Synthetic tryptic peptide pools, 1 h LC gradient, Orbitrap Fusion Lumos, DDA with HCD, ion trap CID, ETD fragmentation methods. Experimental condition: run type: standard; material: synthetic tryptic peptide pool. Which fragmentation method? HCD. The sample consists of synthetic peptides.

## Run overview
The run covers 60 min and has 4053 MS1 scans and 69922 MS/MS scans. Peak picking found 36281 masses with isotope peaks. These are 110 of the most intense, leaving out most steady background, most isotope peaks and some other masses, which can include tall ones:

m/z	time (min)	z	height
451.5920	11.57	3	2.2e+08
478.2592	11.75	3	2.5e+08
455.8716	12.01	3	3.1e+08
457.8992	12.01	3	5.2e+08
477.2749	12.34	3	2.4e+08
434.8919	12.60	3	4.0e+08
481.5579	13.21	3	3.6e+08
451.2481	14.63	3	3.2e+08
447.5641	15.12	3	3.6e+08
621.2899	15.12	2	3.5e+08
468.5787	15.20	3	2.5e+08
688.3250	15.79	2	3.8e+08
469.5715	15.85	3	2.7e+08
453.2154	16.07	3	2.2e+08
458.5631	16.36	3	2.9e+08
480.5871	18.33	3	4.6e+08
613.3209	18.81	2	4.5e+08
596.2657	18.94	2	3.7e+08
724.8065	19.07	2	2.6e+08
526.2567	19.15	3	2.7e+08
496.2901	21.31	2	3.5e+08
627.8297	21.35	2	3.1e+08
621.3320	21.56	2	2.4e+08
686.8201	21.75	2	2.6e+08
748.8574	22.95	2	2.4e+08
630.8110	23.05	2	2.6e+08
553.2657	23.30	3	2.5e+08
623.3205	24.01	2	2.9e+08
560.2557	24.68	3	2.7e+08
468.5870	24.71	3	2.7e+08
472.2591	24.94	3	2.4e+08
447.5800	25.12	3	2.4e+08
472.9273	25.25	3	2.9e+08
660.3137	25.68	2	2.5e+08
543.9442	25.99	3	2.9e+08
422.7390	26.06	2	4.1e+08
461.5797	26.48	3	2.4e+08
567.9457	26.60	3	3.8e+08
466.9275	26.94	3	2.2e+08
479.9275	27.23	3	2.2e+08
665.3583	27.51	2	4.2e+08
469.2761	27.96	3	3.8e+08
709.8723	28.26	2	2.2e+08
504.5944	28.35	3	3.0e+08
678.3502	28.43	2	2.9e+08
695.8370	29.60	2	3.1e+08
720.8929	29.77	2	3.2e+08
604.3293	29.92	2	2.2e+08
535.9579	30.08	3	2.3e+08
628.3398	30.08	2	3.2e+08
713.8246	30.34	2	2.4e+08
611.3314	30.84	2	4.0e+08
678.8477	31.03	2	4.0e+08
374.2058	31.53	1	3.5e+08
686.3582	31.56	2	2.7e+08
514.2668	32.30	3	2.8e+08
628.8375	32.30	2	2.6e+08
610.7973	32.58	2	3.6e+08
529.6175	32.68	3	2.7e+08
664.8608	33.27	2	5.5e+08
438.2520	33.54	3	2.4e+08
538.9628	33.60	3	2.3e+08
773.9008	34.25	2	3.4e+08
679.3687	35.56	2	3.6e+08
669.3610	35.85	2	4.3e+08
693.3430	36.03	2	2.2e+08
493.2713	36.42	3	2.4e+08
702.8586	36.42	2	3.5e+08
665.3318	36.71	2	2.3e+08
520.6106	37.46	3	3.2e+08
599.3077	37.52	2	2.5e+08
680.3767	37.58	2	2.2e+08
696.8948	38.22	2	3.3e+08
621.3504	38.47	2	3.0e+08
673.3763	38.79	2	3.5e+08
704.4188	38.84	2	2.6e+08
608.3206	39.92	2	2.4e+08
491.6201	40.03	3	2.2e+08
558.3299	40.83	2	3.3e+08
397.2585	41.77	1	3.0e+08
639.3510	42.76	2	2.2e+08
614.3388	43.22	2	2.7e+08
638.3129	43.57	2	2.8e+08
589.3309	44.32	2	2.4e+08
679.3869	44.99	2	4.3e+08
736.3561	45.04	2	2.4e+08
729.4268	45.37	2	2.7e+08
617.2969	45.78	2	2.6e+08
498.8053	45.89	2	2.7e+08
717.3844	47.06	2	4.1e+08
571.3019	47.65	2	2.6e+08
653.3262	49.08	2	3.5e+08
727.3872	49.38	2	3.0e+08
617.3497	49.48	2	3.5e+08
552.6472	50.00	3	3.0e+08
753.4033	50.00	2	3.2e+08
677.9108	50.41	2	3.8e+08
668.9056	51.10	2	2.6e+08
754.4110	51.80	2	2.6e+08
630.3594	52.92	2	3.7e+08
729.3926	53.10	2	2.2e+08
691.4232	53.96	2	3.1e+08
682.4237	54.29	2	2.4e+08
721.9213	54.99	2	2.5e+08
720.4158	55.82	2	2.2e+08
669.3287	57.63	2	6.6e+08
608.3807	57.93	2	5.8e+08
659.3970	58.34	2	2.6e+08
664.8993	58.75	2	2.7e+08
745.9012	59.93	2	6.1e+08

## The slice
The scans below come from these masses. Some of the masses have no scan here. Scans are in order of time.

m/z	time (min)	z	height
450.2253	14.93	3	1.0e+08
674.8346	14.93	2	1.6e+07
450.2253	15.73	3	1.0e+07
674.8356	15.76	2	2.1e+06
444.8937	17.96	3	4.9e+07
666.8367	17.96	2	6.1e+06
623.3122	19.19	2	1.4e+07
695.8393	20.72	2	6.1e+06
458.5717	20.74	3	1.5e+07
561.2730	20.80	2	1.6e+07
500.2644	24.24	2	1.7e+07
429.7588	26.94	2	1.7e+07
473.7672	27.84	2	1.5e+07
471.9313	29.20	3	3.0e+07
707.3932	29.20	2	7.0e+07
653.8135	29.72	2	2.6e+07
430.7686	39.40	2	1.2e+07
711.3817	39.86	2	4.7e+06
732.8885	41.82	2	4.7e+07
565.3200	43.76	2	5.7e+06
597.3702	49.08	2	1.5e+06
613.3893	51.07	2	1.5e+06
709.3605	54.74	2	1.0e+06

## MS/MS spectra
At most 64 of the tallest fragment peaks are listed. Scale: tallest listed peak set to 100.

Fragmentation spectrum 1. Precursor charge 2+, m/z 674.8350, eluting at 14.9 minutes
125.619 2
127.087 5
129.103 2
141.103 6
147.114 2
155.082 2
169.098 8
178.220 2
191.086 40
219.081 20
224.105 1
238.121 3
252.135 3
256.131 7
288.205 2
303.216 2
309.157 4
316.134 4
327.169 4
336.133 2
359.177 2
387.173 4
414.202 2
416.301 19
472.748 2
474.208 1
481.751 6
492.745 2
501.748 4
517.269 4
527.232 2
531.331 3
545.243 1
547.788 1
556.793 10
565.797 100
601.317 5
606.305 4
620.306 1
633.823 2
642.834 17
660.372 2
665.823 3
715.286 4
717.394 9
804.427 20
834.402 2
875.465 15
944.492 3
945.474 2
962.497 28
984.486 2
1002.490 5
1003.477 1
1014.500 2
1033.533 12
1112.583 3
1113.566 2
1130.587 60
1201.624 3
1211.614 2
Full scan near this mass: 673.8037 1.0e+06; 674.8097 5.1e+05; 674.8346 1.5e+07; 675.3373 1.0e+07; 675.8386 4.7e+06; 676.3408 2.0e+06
Assignments: 129.103 (y1-H2O), 141.103 (int(AP-CO)), 147.114 (y1), 155.082 (b2-CH4SO), 169.098 (int(AP)), 191.086 (a2), 219.081 (b2), 238.121 (int(PAS-H2O)), 252.135 (b3-CH4SO), 256.131 (int(PAS)), 303.216 (y2), 316.134 (b3), 327.169 (int(APAS)), 359.177 (a4), 387.173 (b4), 414.202 (int(PASAS)), 416.301 (y3), 472.748 (y9-H2O++), 474.208 (b5), 481.751 (y9++), 517.269 (y10++), 527.232 (b6-H2O), 531.331 (y4), 545.243 (b6), 556.793 (y11-H2O++), 565.797 (y11++), 601.317 (y12++), 642.834 (precursor-CH4SO++), 660.372 (y5), 665.823 (precursor-H2O++), 717.394 (y6), 804.427 (y7), 875.465 (y8), 944.492 (y9-H2O), 945.474 (y9-NH3), 962.497 (y9), 1033.533 (y10), 1112.583 (y11-H2O), 1113.566 (y11-NH3), 1130.587 (y11), 1201.624 (y12)
Best match: M[+15.9949]APASASGEDLRK
Confidence in the match: 0.99

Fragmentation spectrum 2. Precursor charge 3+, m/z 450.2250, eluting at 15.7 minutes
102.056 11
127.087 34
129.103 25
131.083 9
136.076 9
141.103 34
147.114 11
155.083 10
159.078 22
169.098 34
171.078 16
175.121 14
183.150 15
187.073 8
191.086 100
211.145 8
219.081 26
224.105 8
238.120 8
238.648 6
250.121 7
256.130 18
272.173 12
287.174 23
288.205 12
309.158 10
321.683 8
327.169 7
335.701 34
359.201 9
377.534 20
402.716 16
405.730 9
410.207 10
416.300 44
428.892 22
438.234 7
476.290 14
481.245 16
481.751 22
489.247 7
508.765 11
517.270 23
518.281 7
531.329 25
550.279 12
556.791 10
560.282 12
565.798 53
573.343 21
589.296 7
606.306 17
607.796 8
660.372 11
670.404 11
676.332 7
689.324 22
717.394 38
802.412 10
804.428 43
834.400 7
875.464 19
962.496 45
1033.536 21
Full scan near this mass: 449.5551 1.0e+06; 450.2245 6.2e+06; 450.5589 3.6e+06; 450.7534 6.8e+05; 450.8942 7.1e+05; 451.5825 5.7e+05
Same neutral mass as scan 1, at another charge. The peaks in common include scan 1's y6, y7, y8, y9, y9++, y10, y10++ and y11++.
Assignments: 102.056 (imm E), 129.103 (y1-H2O), 131.083 (int(AS-CO)), 141.103 (int(AP-CO)), 147.114 (y1), 155.083 (b2-CH4SO), 159.078 (int(AS)), 169.098 (int(AP)), 187.073 (int(GE)), 191.086 (a2), 219.081 (b2), 238.120 (int(PAS-H2O)), 256.130 (int(PAS)), 321.683 (y5-H2O++), 327.169 (int(APAS)), 359.201 (y6++), 377.534 (y11+++), 402.716 (y7++), 410.207 (b5-CH4SO), 416.300 (y3), 428.892 (precursor-CH4SO+++), 438.234 (y8++), 481.245 (b6-CH4SO), 481.751 (y9++), 517.270 (y10++), 531.329 (y4), 556.791 (y11-H2O++), 565.798 (y11++), 660.372 (y5), 717.394 (y6), 804.428 (y7), 875.464 (y8), 962.496 (y9), 1033.536 (y10)
Best match: M[+15.9949]APASASGEDLRK
Confidence in the match: 0.99

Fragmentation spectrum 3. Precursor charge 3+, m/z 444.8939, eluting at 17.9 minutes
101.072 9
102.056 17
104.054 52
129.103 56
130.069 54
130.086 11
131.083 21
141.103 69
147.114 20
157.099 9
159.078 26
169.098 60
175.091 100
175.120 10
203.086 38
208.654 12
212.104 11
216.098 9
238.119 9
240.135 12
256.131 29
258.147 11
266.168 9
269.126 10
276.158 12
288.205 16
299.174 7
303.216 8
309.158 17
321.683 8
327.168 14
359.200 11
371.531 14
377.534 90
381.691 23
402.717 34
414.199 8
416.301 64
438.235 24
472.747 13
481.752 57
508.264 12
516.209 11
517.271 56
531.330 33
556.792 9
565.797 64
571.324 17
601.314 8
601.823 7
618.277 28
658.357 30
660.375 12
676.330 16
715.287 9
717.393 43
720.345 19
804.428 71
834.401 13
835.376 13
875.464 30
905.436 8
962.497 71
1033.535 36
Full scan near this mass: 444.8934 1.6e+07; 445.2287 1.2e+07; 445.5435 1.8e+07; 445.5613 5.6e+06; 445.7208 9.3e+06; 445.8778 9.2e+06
Against scan 2, the neutral mass is about 15.99 Da lighter. Recurring here: that scan's y8, y8++, y9, y9++, y10, y10++, y11++ and y11+++. Shifted by that mass: scan 2's b2 to 203.086.
Assignments: 102.056 (imm E), 104.054 (imm M), 129.103 (y1-H2O), 130.086 (y1-NH3), 131.083 (int(AS-CO)), 141.103 (int(AP-CO)), 147.114 (y1), 159.078 (int(AS)), 169.098 (int(AP)), 175.091 (a2), 203.086 (b2), 208.654 (y3++), 216.098 (int(ASG)), 238.119 (int(PAS-H2O)), 240.135 (int(APA)), 256.131 (int(PAS)), 266.168 (y4++), 303.216 (y2), 321.683 (y5-H2O++), 327.168 (int(APAS)), 359.200 (y6++), 377.534 (y11+++), 402.717 (y7++), 414.199 (int(PASAS)), 416.301 (y3), 438.235 (y8++), 472.747 (y9-H2O++), 481.752 (y9++), 508.264 (y10-H2O++), 517.271 (y10++), 531.330 (y4), 556.792 (y11-H2O++), 565.797 (y11++), 601.314 (y12++), 601.823 (y12++ isotope), 660.375 (y5), 717.393 (y6), 804.428 (y7), 875.464 (y8), 962.497 (y9), 1033.535 (y10)
Best match: MAPASASGEDLRK
Confidence in the match: 0.99

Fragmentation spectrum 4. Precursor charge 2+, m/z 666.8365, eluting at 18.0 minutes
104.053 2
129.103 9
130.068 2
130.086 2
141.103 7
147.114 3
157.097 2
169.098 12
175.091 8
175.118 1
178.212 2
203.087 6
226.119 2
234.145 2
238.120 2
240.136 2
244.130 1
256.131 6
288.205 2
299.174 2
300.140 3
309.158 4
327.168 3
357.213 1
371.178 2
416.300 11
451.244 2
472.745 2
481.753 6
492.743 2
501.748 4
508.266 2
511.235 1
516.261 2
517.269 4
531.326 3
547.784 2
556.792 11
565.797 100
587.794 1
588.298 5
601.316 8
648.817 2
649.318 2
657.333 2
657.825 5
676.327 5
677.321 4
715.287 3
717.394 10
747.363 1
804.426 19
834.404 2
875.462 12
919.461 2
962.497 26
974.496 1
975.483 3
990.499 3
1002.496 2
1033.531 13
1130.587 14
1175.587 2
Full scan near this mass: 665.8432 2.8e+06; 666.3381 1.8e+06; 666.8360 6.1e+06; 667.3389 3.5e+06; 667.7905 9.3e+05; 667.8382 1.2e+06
The same neutral mass as scan 3, in a different charge state and at about the same time. Recurring here: that scan's y7, y8, y9, y9++, y10, y10++, y11++ and y12++.
Assignments: 104.053 (imm M), 129.103 (y1-H2O), 130.086 (y1-NH3), 141.103 (int(AP-CO)), 147.114 (y1), 169.098 (int(AP)), 175.091 (a2), 203.087 (b2), 238.120 (int(PAS-H2O)), 240.136 (int(APA)), 256.131 (int(PAS)), 300.140 (b3), 327.168 (int(APAS)), 371.178 (b4), 416.300 (y3), 472.745 (y9-H2O++), 481.753 (y9++), 508.266 (y10-H2O++), 511.235 (b6-H2O), 517.269 (y10++), 531.326 (y4), 556.792 (y11-H2O++), 565.797 (y11++), 601.316 (y12++), 657.825 (precursor-H2O++), 717.394 (y6), 804.426 (y7), 875.462 (y8), 962.497 (y9), 1033.531 (y10), 1130.587 (y11)
Best match: MAPASASGEDLRK
Confidence in the match: 0.99

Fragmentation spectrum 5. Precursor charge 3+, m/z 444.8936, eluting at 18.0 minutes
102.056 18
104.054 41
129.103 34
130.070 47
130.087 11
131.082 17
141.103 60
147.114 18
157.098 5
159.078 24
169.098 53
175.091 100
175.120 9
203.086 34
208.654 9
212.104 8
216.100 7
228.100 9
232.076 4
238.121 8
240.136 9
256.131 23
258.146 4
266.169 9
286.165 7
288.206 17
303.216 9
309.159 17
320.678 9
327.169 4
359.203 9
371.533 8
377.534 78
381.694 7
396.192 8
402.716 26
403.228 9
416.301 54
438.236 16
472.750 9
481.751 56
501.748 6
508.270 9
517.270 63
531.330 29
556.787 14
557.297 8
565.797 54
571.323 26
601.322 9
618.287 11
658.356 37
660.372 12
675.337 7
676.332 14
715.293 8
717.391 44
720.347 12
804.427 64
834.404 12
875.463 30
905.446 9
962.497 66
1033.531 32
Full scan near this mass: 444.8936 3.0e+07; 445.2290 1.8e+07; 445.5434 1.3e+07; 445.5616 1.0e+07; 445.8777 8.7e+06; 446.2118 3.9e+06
Same neutral mass as scan 4, at another charge and at about the same time. The peaks in common include scan 4's y7, y8, y9, y9++, y10, y10++, y11++ and y12++.
Assignments: 102.056 (imm E), 104.054 (imm M), 129.103 (y1-H2O), 130.087 (y1-NH3), 131.082 (int(AS-CO)), 141.103 (int(AP-CO)), 147.114 (y1), 159.078 (int(AS)), 169.098 (int(AP)), 175.091 (a2), 203.086 (b2), 208.654 (y3++), 216.100 (int(ASG)), 238.121 (int(PAS-H2O)), 240.136 (int(APA)), 256.131 (int(PAS)), 266.169 (y4++), 303.216 (y2), 327.169 (int(APAS)), 359.203 (y6++), 377.534 (y11+++), 402.716 (y7++), 416.301 (y3), 438.236 (y8++), 472.750 (y9-H2O++), 481.751 (y9++), 508.270 (y10-H2O++), 517.270 (y10++), 531.330 (y4), 556.787 (y11-H2O++), 557.297 (y11-H2O++ isotope), 565.797 (y11++), 601.322 (y12++), 660.372 (y5), 717.391 (y6), 804.427 (y7), 875.463 (y8), 962.497 (y9), 1033.531 (y10)
Best match: MAPASASGEDLRK
Confidence in the match: 0.99

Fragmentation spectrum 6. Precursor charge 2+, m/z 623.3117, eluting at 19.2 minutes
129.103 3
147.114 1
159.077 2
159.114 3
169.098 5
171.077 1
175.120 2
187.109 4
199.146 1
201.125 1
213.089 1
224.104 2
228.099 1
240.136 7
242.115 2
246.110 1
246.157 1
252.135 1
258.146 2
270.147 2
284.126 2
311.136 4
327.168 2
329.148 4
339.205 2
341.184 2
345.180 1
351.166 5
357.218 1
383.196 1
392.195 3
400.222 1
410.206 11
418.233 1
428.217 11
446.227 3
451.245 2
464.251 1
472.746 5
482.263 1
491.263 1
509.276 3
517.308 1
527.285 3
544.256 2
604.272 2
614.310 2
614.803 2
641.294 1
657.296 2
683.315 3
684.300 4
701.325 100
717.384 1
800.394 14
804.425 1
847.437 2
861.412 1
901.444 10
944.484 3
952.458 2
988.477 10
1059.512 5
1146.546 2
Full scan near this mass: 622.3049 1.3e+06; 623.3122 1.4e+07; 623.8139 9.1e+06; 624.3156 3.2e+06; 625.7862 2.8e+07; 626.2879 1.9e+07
Assignments: 159.077 (int(SA)), 159.114 (a2), 169.098 (b2-H2O), 175.120 (y1), 187.109 (b2), 201.125 (int(TV)), 228.099 (int(SAS-H2O)), 240.136 (b3-H2O), 246.110 (int(SAS)), 258.146 (b3), 327.168 (b4-H2O), 345.180 (b4), 351.166 (y7++), 418.233 (a5), 428.217 (b5-H2O), 446.227 (b5), 527.285 (b6-H2O), 604.272 (y6), 614.310 (precursor-H2O++), 614.803 (precursor-NH3++), 683.315 (y7-H2O), 684.300 (y7-NH3), 701.325 (y7), 800.394 (y8), 901.444 (y9), 988.477 (y10), 1059.512 (y11), 1146.546 (y12)
Best match: VSASTVPTD[-18.0106]GSSR
Confidence in the match: 0.30
Alternative assignments: VSASTVPTDGSS[-18.0106]R (0.20); VSASTVPTDGS[-18.0106]SR (0.20); VSASTVPT[-18.0106]DGSSR (0.15)

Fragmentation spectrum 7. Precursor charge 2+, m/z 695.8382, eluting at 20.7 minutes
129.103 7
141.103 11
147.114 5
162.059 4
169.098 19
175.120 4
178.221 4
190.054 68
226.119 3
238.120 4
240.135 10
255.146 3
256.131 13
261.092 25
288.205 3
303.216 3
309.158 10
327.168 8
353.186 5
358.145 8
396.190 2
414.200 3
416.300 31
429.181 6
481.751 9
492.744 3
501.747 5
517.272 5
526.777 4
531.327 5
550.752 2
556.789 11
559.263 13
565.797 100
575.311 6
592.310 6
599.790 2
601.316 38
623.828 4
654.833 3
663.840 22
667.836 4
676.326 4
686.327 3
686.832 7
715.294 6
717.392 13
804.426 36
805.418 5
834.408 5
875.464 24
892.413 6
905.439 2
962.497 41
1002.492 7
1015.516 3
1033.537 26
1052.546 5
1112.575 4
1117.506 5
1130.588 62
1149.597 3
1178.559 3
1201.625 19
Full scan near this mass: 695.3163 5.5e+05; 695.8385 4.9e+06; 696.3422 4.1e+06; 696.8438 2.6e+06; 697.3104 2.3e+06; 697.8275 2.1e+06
Relative to scan 1, the neutral mass is about 42.01 Da heavier. Recurring here: scan 1's y9, y9++, y10, y10++, y11, y11++, y12 and y12++. Shifted by that mass: scan 1's b2 to 261.092, b3 to 358.145, b4 to 429.181.
Assignments: 129.103 (y1-H2O), 141.103 (int(AP-CO)), 147.114 (y1), 162.059 (a1), 169.098 (int(AP)), 190.054 (b1), 238.120 (int(PAS-H2O)), 240.135 (int(APA)), 256.131 (int(PAS)), 261.092 (b2), 303.216 (y2), 327.168 (int(APAS)), 358.145 (b3), 414.200 (int(PASAS)), 416.300 (y3), 429.181 (b4), 481.751 (y9++), 517.272 (y10++), 531.327 (y4), 556.789 (y11-H2O++), 565.797 (y11++), 592.310 (y12-H2O++), 601.316 (y12++), 663.840 (precursor-CH4SO++), 686.832 (precursor-H2O++), 717.392 (y6), 804.426 (y7), 805.418 (y7 isotope), 875.464 (y8), 962.497 (y9), 1015.516 (y10-H2O), 1033.537 (y10), 1112.575 (y11-H2O), 1130.588 (y11), 1201.625 (y12)
Best match: [+42.0106]-M[+15.9949]APASASGEDLRK
Confidence in the match: 0.99

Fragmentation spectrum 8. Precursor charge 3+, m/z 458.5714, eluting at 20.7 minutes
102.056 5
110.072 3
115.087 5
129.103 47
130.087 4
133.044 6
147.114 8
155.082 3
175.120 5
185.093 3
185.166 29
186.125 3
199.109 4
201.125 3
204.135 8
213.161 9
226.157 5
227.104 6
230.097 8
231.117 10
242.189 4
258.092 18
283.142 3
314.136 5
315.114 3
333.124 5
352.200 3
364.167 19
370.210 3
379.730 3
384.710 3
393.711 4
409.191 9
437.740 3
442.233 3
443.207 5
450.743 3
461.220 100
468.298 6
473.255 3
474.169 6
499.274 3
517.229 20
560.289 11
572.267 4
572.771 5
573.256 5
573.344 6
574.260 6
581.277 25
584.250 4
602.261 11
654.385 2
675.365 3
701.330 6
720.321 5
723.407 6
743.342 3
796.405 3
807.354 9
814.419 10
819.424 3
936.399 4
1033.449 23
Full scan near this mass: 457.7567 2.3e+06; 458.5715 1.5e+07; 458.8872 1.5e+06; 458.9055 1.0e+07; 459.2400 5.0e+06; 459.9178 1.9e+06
Assignments: 102.056 (imm E), 129.103 (y1-H2O), 130.087 (y1-NH3), 133.044 (imm C(cam)), 147.114 (y1), 185.166 (a2), 186.125 (y2-H2O), 199.109 (int(PE-CO)), 204.135 (y2), 213.161 (b2), 226.157 (int(KP)), 227.104 (int(PE)), 230.097 (int(PC[+57.0215]-CO)), 231.117 (y4++), 242.189 (int(IK)), 258.092 (int(PC[+57.0215])), 314.136 (int(PES)), 315.114 (int(PC[+57.0215]G)), 364.167 (y3), 442.233 (int(KPES)), 443.207 (y4-H2O), 461.220 (y4), 474.169 (int(PESC[+57.0215])), 517.229 (y9++), 560.289 (y5), 572.267 (y10-H2O++), 572.771 (y10-H2O++ isotope), 581.277 (y10++), 654.385 (b6), 720.321 (y6), 796.405 (b7-H2O), 807.354 (y7), 814.419 (b7), 936.399 (y8), 1033.449 (y9)
Best match: VIKPESC[+57.0215]VPC[+57.0215]GK
Confidence in the match: 0.99

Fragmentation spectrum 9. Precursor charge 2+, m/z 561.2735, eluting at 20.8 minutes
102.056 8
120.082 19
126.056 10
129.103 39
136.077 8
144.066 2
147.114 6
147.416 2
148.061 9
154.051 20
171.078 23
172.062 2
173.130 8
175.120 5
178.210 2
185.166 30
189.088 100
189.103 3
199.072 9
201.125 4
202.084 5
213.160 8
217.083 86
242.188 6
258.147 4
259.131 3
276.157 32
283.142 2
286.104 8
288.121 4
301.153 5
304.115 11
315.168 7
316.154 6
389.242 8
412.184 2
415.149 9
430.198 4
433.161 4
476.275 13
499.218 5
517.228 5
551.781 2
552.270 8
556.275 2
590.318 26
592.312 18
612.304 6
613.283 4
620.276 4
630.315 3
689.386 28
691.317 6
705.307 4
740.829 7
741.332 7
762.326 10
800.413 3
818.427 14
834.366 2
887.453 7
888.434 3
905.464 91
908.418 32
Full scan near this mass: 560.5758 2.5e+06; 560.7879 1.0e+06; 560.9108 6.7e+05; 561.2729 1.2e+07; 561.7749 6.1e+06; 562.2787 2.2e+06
Assignments: 102.056 (imm E), 148.061 (y1), 173.130 (int(SL-CO)), 189.088 (a2), 199.072 (b2-H2O), 201.125 (int(SL)), 202.084 (int(NS)), 217.083 (b2), 242.188 (int(LK)), 258.147 (y2-H2O), 259.131 (y2-NH3), 276.157 (y2), 283.142 (int(VNS-H2O)), 286.104 (b3-H2O), 301.153 (int(VNS)), 304.115 (b3), 315.168 (int(NSL)), 316.154 (int(SEV)), 389.242 (y3), 415.149 (b4-H2O), 430.198 (int(SEVN)), 433.161 (b4), 476.275 (y4), 552.270 (precursor-H2O++), 590.318 (y5), 689.386 (y6), 800.413 (y7-H2O), 818.427 (y7), 887.453 (y8-H2O), 888.434 (y8-NH3), 905.464 (y8)
Best match: SESEVNSLKE
Confidence in the match: 0.99

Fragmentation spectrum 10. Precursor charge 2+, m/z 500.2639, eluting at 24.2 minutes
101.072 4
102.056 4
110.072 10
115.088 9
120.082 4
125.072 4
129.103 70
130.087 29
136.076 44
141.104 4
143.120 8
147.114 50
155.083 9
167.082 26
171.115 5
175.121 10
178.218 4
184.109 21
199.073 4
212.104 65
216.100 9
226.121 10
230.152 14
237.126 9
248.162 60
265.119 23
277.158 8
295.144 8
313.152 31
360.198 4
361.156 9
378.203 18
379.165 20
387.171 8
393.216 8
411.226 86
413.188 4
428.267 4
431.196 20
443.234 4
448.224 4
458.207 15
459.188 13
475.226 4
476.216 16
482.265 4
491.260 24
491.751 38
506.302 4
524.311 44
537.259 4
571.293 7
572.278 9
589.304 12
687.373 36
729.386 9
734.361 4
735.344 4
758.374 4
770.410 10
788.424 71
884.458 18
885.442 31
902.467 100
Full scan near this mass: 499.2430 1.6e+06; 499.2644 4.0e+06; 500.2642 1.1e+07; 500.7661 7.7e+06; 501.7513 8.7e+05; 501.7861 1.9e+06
Assignments: 129.103 (y1-H2O), 130.087 (y1-NH3), 136.076 (imm Y), 147.114 (y1), 184.109 (a2), 212.104 (b2), 216.100 (int(NT)), 230.152 (y2-H2O), 237.126 (int(TY-CO)), 248.162 (y2), 265.119 (int(TY)), 277.158 (int(YI)), 295.144 (b3-H2O), 313.152 (b3), 360.198 (int(TYI-H2O)), 361.156 (int(NTY-H2O)), 378.203 (int(TYI)), 379.165 (int(NTY)), 393.216 (y3-H2O), 411.226 (y3), 448.224 (a4), 458.207 (b4-H2O), 459.188 (b4-NH3), 476.216 (b4), 491.260 (precursor-H2O++), 491.751 (precursor-NH3++), 506.302 (y4-H2O), 524.311 (y4), 571.293 (b5-H2O), 572.278 (b5-NH3), 589.304 (b5), 687.373 (y5), 734.361 (b6-H2O), 735.344 (b6-NH3), 770.410 (y6-H2O), 788.424 (y6), 884.458 (y7-H2O), 885.442 (y7-NH3), 902.467 (y7)
Best match: PNTYIYTK
Confidence in the match: 0.99

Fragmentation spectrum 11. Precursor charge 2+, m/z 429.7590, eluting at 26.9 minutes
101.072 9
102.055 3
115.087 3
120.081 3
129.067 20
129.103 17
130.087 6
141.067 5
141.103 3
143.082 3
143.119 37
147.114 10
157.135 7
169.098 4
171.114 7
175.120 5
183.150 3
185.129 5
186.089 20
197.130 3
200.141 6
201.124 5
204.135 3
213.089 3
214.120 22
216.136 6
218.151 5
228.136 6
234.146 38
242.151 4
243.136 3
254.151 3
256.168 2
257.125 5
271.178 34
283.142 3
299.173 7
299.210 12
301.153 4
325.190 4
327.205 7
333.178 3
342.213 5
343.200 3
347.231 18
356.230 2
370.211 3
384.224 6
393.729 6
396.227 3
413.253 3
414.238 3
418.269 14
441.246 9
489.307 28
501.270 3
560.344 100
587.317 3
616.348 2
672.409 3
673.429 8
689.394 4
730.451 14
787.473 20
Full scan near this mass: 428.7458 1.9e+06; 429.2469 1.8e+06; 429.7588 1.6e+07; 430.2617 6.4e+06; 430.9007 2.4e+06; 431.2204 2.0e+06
Assignments: 101.072 (a2), 115.087 (int(AA-CO)), 129.067 (b2), 129.103 (y1-H2O), 130.087 (y1-NH3), 143.082 (int(AA)), 143.119 (int(GI-CO)), 147.114 (y1), 157.135 (int(IA-CO)), 171.114 (int(GI)), 185.129 (int(IA)), 186.089 (b3), 201.124 (int(IS)), 214.120 (int(AAA)), 216.136 (y2-H2O), 228.136 (int(GGI)), 234.146 (y2), 242.151 (int(GIA)), 256.168 (int(IAA)), 271.178 (a4), 299.173 (b4), 327.205 (int(IAAA)), 342.213 (a5), 343.200 (int(AAIS)), 347.231 (y3), 370.211 (b5), 413.253 (a6), 418.269 (y4), 441.246 (b6), 489.307 (y5), 560.344 (y6), 673.429 (y7), 730.451 (y8), 787.473 (y9)
Best match: AGGIAAAISK
Confidence in the match: 0.99

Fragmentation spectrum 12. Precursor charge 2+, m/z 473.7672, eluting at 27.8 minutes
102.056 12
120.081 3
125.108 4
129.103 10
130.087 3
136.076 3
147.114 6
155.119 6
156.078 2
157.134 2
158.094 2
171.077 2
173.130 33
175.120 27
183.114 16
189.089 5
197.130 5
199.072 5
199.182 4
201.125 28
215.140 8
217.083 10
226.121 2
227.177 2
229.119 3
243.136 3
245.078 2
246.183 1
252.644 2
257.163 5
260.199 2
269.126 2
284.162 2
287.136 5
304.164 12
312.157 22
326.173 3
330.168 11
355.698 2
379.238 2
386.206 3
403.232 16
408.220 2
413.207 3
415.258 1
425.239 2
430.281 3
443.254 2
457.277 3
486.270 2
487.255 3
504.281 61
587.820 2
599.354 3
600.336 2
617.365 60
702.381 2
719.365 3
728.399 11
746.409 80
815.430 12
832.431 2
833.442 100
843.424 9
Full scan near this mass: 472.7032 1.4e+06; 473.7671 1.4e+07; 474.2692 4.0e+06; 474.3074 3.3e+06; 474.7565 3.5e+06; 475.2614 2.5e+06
Assignments: 102.056 (imm E), 158.094 (y1-NH3), 173.130 (a2), 175.120 (y1), 183.114 (b2-H2O), 189.089 (int(SE-CO)), 197.130 (int(LT-H2O)), 199.072 (int(SE-H2O)), 201.125 (b2), 215.140 (int(LT)), 217.083 (int(SE)), 229.119 (int(VE)), 243.136 (int(EL)), 252.644 (y4++), 287.136 (y2-NH3), 304.164 (y2), 312.157 (b3-H2O), 330.168 (b3), 386.206 (y3-NH3), 403.232 (y3), 408.220 (y7-H2O++), 415.258 (a4), 425.239 (b4-H2O), 443.254 (b4), 486.270 (y4-H2O), 487.255 (y4-NH3), 504.281 (y4), 599.354 (y5-H2O), 600.336 (y5-NH3), 617.365 (y5), 728.399 (y6-H2O), 746.409 (y6), 815.430 (y7-H2O), 833.442 (y7)
Best match: LSELTVER
Confidence in the match: 0.99

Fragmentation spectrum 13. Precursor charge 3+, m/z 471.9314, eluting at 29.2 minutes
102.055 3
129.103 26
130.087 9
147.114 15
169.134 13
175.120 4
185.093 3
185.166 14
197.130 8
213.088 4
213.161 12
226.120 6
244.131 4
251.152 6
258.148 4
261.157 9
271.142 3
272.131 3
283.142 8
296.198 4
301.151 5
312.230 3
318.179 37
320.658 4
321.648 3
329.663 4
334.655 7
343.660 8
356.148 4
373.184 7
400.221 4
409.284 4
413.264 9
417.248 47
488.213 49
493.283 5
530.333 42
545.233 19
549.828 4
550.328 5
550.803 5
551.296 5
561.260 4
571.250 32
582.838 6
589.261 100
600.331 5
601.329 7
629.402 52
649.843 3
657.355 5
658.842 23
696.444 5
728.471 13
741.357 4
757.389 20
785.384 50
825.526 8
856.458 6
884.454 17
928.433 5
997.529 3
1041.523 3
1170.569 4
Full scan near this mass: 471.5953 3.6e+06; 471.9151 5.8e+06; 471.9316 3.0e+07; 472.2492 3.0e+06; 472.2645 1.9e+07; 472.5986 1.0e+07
Assignments: 129.103 (y1-H2O), 130.087 (y1-NH3), 147.114 (y1), 169.134 (int(PV-CO)), 185.166 (int(VL-CO)), 197.130 (int(PV)), 213.161 (int(VL)), 244.131 (y2-NH3), 261.157 (y2), 271.142 (int(VGN)), 296.198 (int(PVV)), 301.151 (y3-NH3), 312.230 (int(VVL)), 318.179 (y3), 334.655 (b6-H2O++), 343.660 (b6++), 373.184 (b3), 400.221 (y4-NH3), 409.284 (int(PVVL)), 413.264 (y8++), 417.248 (y4), 488.213 (b4), 530.333 (y5), 561.260 (a5), 571.250 (b5-H2O), 589.261 (b5), 629.402 (y6), 728.471 (y7), 757.389 (a7), 785.384 (b7), 825.526 (y8), 856.458 (a8), 884.454 (b8), 997.529 (b9)
Best match: RTDDTPVVLVGNK
Confidence in the match: 0.99

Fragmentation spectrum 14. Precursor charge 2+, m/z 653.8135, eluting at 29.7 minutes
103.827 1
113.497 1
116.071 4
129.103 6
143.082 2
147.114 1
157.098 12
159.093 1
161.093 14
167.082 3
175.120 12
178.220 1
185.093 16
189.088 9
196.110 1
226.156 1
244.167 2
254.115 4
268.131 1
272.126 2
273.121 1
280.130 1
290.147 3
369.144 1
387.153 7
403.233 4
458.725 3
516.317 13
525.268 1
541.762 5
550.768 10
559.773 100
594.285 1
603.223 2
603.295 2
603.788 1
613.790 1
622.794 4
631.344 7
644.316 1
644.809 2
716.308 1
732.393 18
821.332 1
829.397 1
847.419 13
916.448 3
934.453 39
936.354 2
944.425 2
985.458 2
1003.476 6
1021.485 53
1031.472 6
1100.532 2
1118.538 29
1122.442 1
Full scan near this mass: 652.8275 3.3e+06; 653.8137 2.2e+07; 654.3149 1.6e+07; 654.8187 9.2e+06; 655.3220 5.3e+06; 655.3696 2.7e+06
Assignments: 157.098 (int(SP-CO)), 161.093 (a2), 167.082 (int(SP-H2O)), 175.120 (y1), 185.093 (int(SP)), 189.088 (b2), 254.115 (int(SPS-H2O)), 268.131 (b3-H2O), 272.126 (int(SPS)), 273.121 (y2-NH3), 290.147 (y2), 387.153 (int(PSSD)), 403.233 (y3), 458.725 (y8-H2O++), 516.317 (y4), 550.768 (y10-H2O++), 559.773 (y10++), 594.285 (y11-H2O++), 603.223 (int(PSSDTD)), 603.295 (y11++), 603.788 (y11++ isotope), 631.344 (y5), 644.809 (precursor-H2O++), 732.393 (y6), 847.419 (y7), 916.448 (y8-H2O), 934.453 (y8), 1003.476 (y9-H2O), 1021.485 (y9), 1100.532 (y10-H2O), 1118.538 (y10)
Best match: TSPSSDTDLLDR
Confidence in the match: 0.99

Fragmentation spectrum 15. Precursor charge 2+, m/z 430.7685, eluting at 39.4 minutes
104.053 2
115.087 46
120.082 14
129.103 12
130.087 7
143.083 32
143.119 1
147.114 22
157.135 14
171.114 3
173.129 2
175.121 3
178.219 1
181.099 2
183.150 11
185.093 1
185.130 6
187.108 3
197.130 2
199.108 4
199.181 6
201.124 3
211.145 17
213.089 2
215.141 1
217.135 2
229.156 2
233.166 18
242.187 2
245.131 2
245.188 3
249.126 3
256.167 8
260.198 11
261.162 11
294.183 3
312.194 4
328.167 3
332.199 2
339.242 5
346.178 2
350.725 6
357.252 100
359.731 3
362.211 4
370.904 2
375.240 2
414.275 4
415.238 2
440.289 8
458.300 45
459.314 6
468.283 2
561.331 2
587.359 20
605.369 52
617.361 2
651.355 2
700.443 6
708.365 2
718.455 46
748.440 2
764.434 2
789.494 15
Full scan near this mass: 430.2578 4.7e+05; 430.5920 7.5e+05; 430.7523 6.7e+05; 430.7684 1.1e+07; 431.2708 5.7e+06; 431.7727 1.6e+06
Assignments: 115.087 (a2), 120.082 (imm F), 129.103 (y1-H2O), 130.087 (y1-NH3), 143.083 (b2), 147.114 (y1), 157.135 (int(AL-CO)), 171.114 (int(TP-CO)), 181.099 (int(TP-H2O)), 183.150 (int(PL-CO)), 185.130 (int(AL)), 199.108 (int(TP)), 211.145 (int(PL)), 233.166 (int(LF-CO)), 242.187 (y2-H2O), 249.126 (int(FT)), 256.167 (b3), 260.198 (y2), 261.162 (int(LF)), 294.183 (y5-H2O++), 312.194 (int(TPL)), 328.167 (int(FTP-H2O)), 332.199 (int(ALF)), 339.242 (y3-H2O), 346.178 (int(FTP)), 350.725 (y6-H2O++), 357.252 (y3), 359.731 (y6++), 362.211 (int(LFT)), 440.289 (y4-H2O), 458.300 (y4), 587.359 (y5-H2O), 605.369 (y5), 700.443 (y6-H2O), 718.455 (y6), 789.494 (y7)
Best match: AALFTPLK
Confidence in the match: 0.99

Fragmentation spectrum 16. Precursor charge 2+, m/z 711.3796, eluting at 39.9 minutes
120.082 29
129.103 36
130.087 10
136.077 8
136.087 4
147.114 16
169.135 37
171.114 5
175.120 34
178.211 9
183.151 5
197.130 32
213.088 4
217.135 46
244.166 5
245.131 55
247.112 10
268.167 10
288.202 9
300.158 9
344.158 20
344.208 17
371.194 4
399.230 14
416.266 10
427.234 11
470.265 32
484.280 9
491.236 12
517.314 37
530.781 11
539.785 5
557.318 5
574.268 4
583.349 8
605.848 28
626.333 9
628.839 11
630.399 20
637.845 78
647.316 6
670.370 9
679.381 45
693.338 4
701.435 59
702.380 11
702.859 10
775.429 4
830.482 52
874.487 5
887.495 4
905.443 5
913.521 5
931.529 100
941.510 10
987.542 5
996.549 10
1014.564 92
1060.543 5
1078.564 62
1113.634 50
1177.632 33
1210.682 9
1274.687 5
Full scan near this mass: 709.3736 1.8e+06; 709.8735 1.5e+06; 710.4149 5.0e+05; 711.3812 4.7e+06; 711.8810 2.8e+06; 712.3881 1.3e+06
Assignments: 120.082 (imm F), 169.135 (int(PV-CO)), 175.120 (y1), 197.130 (int(PV)), 217.135 (a2), 245.131 (b2), 247.112 (int(VM[+15.9949])), 288.202 (y2), 416.266 (y3), 427.234 (b4-CH4SO), 491.236 (b4), 517.314 (y4), 530.781 (y9-H2O++), 539.785 (y9++), 574.268 (b5-H2O), 605.848 (y11-CH4SO++), 628.839 (y11-H2O++), 630.399 (y5), 637.845 (y11++), 679.381 (precursor-CH4SO++), 701.435 (y6), 702.380 (precursor-H2O++), 830.482 (y7), 905.443 (b8), 913.521 (y8-H2O), 931.529 (y8), 1014.564 (y9-CH4SO), 1060.543 (y9-H2O), 1078.564 (y9), 1113.634 (y10-CH4SO), 1177.632 (y10), 1210.682 (y11-CH4SO), 1274.687 (y11)
Best match: FPVM[+15.9949]TEAITQIR
Confidence in the match: 0.99

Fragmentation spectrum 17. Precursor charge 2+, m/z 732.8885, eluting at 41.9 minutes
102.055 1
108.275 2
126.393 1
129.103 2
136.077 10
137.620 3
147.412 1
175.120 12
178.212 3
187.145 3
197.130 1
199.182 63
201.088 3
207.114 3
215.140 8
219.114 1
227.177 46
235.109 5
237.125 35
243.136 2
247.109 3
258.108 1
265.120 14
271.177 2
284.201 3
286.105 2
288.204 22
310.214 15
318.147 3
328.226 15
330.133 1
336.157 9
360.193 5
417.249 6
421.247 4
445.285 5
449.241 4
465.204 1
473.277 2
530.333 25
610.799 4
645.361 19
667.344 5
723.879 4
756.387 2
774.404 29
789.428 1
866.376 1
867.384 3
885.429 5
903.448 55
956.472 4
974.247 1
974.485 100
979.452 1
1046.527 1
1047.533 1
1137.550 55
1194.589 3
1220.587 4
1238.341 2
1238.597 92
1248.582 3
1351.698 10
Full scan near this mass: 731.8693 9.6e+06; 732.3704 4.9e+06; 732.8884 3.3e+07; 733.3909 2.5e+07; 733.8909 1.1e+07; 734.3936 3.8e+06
Assignments: 102.055 (imm E), 136.077 (imm Y), 175.120 (y1), 187.145 (int(LT-CO)), 197.130 (int(LT-H2O)), 199.182 (a2), 201.088 (int(AE)), 207.114 (int(YA-CO)), 215.140 (int(LT)), 227.177 (b2), 235.109 (int(YA)), 237.125 (int(TY-CO)), 243.136 (int(LE)), 247.109 (int(TY-H2O)), 265.120 (int(TY)), 271.177 (y2-NH3), 288.204 (y2), 310.214 (b3-H2O), 318.147 (int(TYA-H2O)), 328.226 (b3), 330.133 (int(AEE)), 336.157 (int(TYA)), 417.249 (y3), 449.241 (int(LTYA)), 465.204 (int(TYAE)), 473.277 (b4-H2O), 530.333 (y4), 610.799 (y10-H2O++), 645.361 (y5), 667.344 (y11-H2O++), 723.879 (precursor-H2O++), 756.387 (y6-H2O), 774.404 (y6), 885.429 (y7-H2O), 903.448 (y7), 956.472 (y8-H2O), 974.485 (y8), 1137.550 (y9), 1220.587 (y10-H2O), 1238.597 (y10)
Best match: ILTYAEEDLELR
Confidence in the match: 0.99

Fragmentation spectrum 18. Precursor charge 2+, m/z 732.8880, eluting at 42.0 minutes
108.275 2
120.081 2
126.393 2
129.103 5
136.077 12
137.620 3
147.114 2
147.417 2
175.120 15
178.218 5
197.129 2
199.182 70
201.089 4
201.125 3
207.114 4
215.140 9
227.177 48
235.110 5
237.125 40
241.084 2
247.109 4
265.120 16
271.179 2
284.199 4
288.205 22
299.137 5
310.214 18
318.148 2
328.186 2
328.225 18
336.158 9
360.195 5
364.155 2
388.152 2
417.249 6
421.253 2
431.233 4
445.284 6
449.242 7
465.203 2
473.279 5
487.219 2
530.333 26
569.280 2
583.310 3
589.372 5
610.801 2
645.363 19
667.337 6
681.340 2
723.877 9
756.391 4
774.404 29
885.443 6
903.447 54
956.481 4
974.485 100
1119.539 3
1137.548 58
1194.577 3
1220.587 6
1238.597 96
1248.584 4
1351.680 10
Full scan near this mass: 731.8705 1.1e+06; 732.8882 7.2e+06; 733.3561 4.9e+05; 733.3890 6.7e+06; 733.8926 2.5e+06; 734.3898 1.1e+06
The same precursor as scan 17 and at about the same time. Shared peaks include that scan's y3, y4, y5, y6, y7, y8, y9 and y10.
Assignments: 136.077 (imm Y), 175.120 (y1), 197.129 (int(LT-H2O)), 199.182 (a2), 201.089 (int(AE)), 207.114 (int(YA-CO)), 215.140 (int(LT)), 227.177 (b2), 235.110 (int(YA)), 237.125 (int(TY-CO)), 247.109 (int(TY-H2O)), 265.120 (int(TY)), 271.179 (y2-NH3), 288.205 (y2), 310.214 (b3-H2O), 318.148 (int(TYA-H2O)), 328.225 (b3), 336.158 (int(TYA)), 364.155 (int(YAE)), 417.249 (y3), 449.242 (int(LTYA)), 465.203 (int(TYAE)), 473.279 (b4-H2O), 530.333 (y4), 569.280 (y9++), 610.801 (y10-H2O++), 645.363 (y5), 667.337 (y11-H2O++), 723.877 (precursor-H2O++), 756.391 (y6-H2O), 774.404 (y6), 885.443 (y7-H2O), 903.447 (y7), 956.481 (y8-H2O), 974.485 (y8), 1119.539 (y9-H2O), 1137.548 (y9), 1220.587 (y10-H2O), 1238.597 (y10), 1351.680 (y11)
Best match: ILTYAEEDLELR
Confidence in the match: 0.99

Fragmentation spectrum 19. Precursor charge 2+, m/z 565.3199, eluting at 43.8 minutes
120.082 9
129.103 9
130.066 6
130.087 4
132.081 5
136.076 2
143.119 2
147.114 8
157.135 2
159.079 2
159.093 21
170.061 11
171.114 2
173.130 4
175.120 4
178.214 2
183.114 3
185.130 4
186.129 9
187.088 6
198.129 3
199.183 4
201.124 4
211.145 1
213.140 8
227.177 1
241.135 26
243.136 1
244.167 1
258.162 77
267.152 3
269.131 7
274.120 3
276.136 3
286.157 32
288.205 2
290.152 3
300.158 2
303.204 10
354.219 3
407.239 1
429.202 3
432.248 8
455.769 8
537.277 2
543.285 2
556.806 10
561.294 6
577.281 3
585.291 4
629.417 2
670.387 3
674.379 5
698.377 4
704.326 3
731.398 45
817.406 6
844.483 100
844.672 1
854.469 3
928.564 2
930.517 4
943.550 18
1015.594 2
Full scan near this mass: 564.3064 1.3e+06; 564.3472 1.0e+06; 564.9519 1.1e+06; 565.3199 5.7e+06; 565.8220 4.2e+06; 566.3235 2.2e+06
Assignments: 129.103 (y1-H2O), 130.087 (y1-NH3), 143.119 (int(IG-CO)), 147.114 (y1), 159.093 (imm W), 171.114 (int(IG)), 243.136 (int(LE)), 258.162 (a2), 286.157 (b2), 300.158 (int(GLE)), 303.204 (y3), 429.202 (int(GLEE)), 432.248 (y4), 543.285 (y5-H2O), 556.806 (precursor-NH3++), 561.294 (y5), 674.379 (y6), 731.398 (y7), 844.483 (y8), 943.550 (y9)
Best match: WVIGLEEGVK
Confidence in the match: 0.99

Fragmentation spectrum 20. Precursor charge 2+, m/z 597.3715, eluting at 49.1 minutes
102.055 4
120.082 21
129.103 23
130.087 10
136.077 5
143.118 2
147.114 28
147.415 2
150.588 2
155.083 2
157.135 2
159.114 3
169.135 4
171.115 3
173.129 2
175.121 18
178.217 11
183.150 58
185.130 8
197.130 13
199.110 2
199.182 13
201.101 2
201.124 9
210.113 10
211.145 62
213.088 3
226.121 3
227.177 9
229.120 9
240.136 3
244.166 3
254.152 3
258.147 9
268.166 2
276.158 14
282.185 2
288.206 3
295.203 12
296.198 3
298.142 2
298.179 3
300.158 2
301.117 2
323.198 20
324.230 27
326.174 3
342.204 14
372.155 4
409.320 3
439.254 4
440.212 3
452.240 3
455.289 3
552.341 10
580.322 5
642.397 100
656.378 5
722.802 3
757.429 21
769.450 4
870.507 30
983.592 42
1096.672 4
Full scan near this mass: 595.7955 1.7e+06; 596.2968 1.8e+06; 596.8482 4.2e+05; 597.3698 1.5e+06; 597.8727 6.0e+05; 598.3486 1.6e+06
Assignments: 143.118 (int(AV-CO)), 157.135 (int(LA-CO)), 171.115 (int(AV)), 173.129 (int(SL-CO)), 175.121 (y1), 183.150 (a2), 185.130 (int(LA)), 199.182 (int(LL-CO)), 201.124 (int(SL)), 211.145 (b2), 213.088 (int(DP)), 227.177 (int(LL)), 229.120 (int(LD)), 298.179 (int(PSL)), 324.230 (b3), 326.174 (int(LDP)), 342.204 (int(LLD)), 439.254 (int(LLDP)), 455.289 (int(LLLD)), 552.341 (b5), 642.397 (y6), 757.429 (y7), 870.507 (y8), 983.592 (y9), 1096.672 (y10)
Best match: PLLLDPSLAVR
Confidence in the match: 0.99

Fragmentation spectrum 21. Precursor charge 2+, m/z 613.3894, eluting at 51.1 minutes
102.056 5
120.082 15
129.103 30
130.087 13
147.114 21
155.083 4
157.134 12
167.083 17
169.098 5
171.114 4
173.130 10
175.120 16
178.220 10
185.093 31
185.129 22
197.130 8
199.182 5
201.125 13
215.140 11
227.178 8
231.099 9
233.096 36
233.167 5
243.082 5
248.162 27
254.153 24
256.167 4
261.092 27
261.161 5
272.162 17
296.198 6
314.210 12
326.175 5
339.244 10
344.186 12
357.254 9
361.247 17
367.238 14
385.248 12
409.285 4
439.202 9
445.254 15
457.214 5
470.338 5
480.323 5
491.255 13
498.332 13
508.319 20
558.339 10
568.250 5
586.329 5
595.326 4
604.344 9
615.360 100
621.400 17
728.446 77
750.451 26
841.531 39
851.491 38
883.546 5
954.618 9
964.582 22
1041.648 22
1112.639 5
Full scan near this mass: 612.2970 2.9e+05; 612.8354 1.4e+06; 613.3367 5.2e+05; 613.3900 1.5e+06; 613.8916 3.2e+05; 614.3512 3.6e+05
Assignments: 175.120 (y1), 254.153 (b3-H2O), 272.162 (b3), 314.210 (b6++), 357.254 (a4), 367.238 (b4-H2O), 385.248 (b4), 498.332 (y4), 728.446 (b7), 841.531 (b8), 954.618 (b9)
Best match: SAIINKTIIPR
Confidence in the match: 0.85
Alternative assignments: TLGILGLGRIGR (0.05)

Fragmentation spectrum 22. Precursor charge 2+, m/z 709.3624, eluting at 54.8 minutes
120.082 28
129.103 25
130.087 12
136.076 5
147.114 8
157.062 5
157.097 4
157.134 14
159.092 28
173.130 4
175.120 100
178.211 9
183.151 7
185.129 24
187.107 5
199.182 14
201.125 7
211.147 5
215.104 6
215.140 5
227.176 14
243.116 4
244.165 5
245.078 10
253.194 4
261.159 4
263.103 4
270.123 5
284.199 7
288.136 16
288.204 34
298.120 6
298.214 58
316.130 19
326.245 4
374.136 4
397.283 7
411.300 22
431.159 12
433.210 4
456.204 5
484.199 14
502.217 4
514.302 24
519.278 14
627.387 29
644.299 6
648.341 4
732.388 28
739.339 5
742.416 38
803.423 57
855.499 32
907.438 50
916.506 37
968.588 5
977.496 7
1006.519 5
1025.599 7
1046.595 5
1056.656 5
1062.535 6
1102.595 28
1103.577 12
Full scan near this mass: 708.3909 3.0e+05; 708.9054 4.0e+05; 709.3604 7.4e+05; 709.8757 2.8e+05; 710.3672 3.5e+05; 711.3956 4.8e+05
Assignments: 159.092 (imm W), 175.120 (y1), 288.136 (a2), 288.204 (y2), 298.120 (b2-H2O), 316.130 (b2), 484.199 (b3-H2O), 502.217 (b3), 519.278 (y4), 732.388 (y6), 803.423 (y7), 916.506 (y8), 1102.595 (y9)
Best match: EWWLANVAC[+57.0215]LR
Confidence in the match: 0.99

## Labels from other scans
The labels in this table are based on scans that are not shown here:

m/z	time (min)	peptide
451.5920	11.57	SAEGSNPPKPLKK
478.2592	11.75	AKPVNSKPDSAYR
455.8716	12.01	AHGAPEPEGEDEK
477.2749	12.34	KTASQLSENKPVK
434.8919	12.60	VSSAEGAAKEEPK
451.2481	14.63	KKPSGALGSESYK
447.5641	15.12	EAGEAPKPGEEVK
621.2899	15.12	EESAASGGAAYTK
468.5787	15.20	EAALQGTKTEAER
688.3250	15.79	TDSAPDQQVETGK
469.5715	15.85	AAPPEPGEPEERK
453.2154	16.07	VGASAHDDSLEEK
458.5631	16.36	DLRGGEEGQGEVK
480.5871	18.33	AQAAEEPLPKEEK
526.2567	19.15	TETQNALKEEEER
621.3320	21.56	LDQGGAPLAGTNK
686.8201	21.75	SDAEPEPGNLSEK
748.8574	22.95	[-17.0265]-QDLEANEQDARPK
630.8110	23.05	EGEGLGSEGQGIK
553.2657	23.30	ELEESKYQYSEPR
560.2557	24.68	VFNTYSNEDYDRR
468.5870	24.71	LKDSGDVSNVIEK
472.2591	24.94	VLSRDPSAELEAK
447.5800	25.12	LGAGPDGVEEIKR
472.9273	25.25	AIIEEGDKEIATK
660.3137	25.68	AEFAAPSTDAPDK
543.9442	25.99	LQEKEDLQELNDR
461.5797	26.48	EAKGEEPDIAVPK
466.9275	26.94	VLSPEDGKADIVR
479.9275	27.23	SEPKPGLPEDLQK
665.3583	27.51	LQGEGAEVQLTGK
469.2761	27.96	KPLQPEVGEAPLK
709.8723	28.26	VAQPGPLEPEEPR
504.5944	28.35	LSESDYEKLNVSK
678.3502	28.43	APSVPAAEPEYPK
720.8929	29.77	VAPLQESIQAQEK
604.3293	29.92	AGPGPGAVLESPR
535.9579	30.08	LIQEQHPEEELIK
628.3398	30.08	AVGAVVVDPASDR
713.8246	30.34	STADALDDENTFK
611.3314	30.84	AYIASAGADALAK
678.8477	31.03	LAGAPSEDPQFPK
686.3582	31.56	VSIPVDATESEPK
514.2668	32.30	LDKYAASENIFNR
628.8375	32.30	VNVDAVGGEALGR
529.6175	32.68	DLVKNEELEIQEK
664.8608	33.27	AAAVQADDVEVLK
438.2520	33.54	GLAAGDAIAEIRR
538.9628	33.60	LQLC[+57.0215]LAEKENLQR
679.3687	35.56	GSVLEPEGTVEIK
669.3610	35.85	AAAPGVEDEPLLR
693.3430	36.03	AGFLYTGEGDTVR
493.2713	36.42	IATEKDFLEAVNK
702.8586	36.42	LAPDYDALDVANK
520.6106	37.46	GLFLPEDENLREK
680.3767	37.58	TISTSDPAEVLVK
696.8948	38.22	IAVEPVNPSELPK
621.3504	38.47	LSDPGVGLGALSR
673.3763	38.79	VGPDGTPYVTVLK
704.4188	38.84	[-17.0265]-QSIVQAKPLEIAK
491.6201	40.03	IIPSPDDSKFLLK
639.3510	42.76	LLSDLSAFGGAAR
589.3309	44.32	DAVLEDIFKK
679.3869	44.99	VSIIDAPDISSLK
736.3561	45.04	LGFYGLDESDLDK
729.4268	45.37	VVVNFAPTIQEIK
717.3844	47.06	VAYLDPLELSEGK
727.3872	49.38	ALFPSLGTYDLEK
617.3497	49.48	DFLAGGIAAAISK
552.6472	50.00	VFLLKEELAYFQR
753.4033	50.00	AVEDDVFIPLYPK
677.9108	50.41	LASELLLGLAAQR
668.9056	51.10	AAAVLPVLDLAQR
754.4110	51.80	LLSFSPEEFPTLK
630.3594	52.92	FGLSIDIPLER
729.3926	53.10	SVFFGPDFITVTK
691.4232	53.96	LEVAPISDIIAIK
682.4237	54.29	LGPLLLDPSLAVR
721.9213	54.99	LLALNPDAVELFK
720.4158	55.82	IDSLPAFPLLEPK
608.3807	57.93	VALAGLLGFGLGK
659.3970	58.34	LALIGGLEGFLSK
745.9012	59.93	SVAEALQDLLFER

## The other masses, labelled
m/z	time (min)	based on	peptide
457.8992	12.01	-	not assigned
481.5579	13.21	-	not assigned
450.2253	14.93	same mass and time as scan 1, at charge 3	M[+15.9949]APASASGEDLRK
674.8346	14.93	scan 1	M[+15.9949]APASASGEDLRK
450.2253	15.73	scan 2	M[+15.9949]APASASGEDLRK
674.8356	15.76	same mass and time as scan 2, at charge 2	M[+15.9949]APASASGEDLRK
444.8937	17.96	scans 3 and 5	MAPASASGEDLRK
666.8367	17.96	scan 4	MAPASASGEDLRK
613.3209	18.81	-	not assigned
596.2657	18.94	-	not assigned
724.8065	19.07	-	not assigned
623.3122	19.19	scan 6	VSASTVPTD[-18.0106]GSSR (site uncertain)
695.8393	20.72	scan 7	[+42.0106]-M[+15.9949]APASASGEDLRK
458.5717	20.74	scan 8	VIKPESC[+57.0215]VPC[+57.0215]GK
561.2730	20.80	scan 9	SESEVNSLKE
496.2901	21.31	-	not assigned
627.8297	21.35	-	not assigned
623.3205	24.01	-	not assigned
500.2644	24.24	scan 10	PNTYIYTK
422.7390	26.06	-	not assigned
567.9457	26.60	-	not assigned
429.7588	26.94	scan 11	AGGIAAAISK
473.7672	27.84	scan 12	LSELTVER
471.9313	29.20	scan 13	RTDDTPVVLVGNK
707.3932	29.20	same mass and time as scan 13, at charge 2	RTDDTPVVLVGNK
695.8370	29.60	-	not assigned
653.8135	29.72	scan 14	TSPSSDTDLLDR
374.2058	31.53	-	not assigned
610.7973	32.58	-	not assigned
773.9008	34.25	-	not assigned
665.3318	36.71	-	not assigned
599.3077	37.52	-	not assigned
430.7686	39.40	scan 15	AALFTPLK
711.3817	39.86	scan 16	FPVM[+15.9949]TEAITQIR
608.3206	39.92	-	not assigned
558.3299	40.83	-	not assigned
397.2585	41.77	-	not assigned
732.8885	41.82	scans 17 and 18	ILTYAEEDLELR
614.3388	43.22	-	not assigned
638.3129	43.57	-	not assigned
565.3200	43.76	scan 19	WVIGLEEGVK
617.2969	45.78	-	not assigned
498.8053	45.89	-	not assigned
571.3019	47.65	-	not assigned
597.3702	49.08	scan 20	PLLLDPSLAVR
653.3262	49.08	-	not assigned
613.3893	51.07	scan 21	SAIINKTIIPR
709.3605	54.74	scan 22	EWWLANVAC[+57.0215]LR
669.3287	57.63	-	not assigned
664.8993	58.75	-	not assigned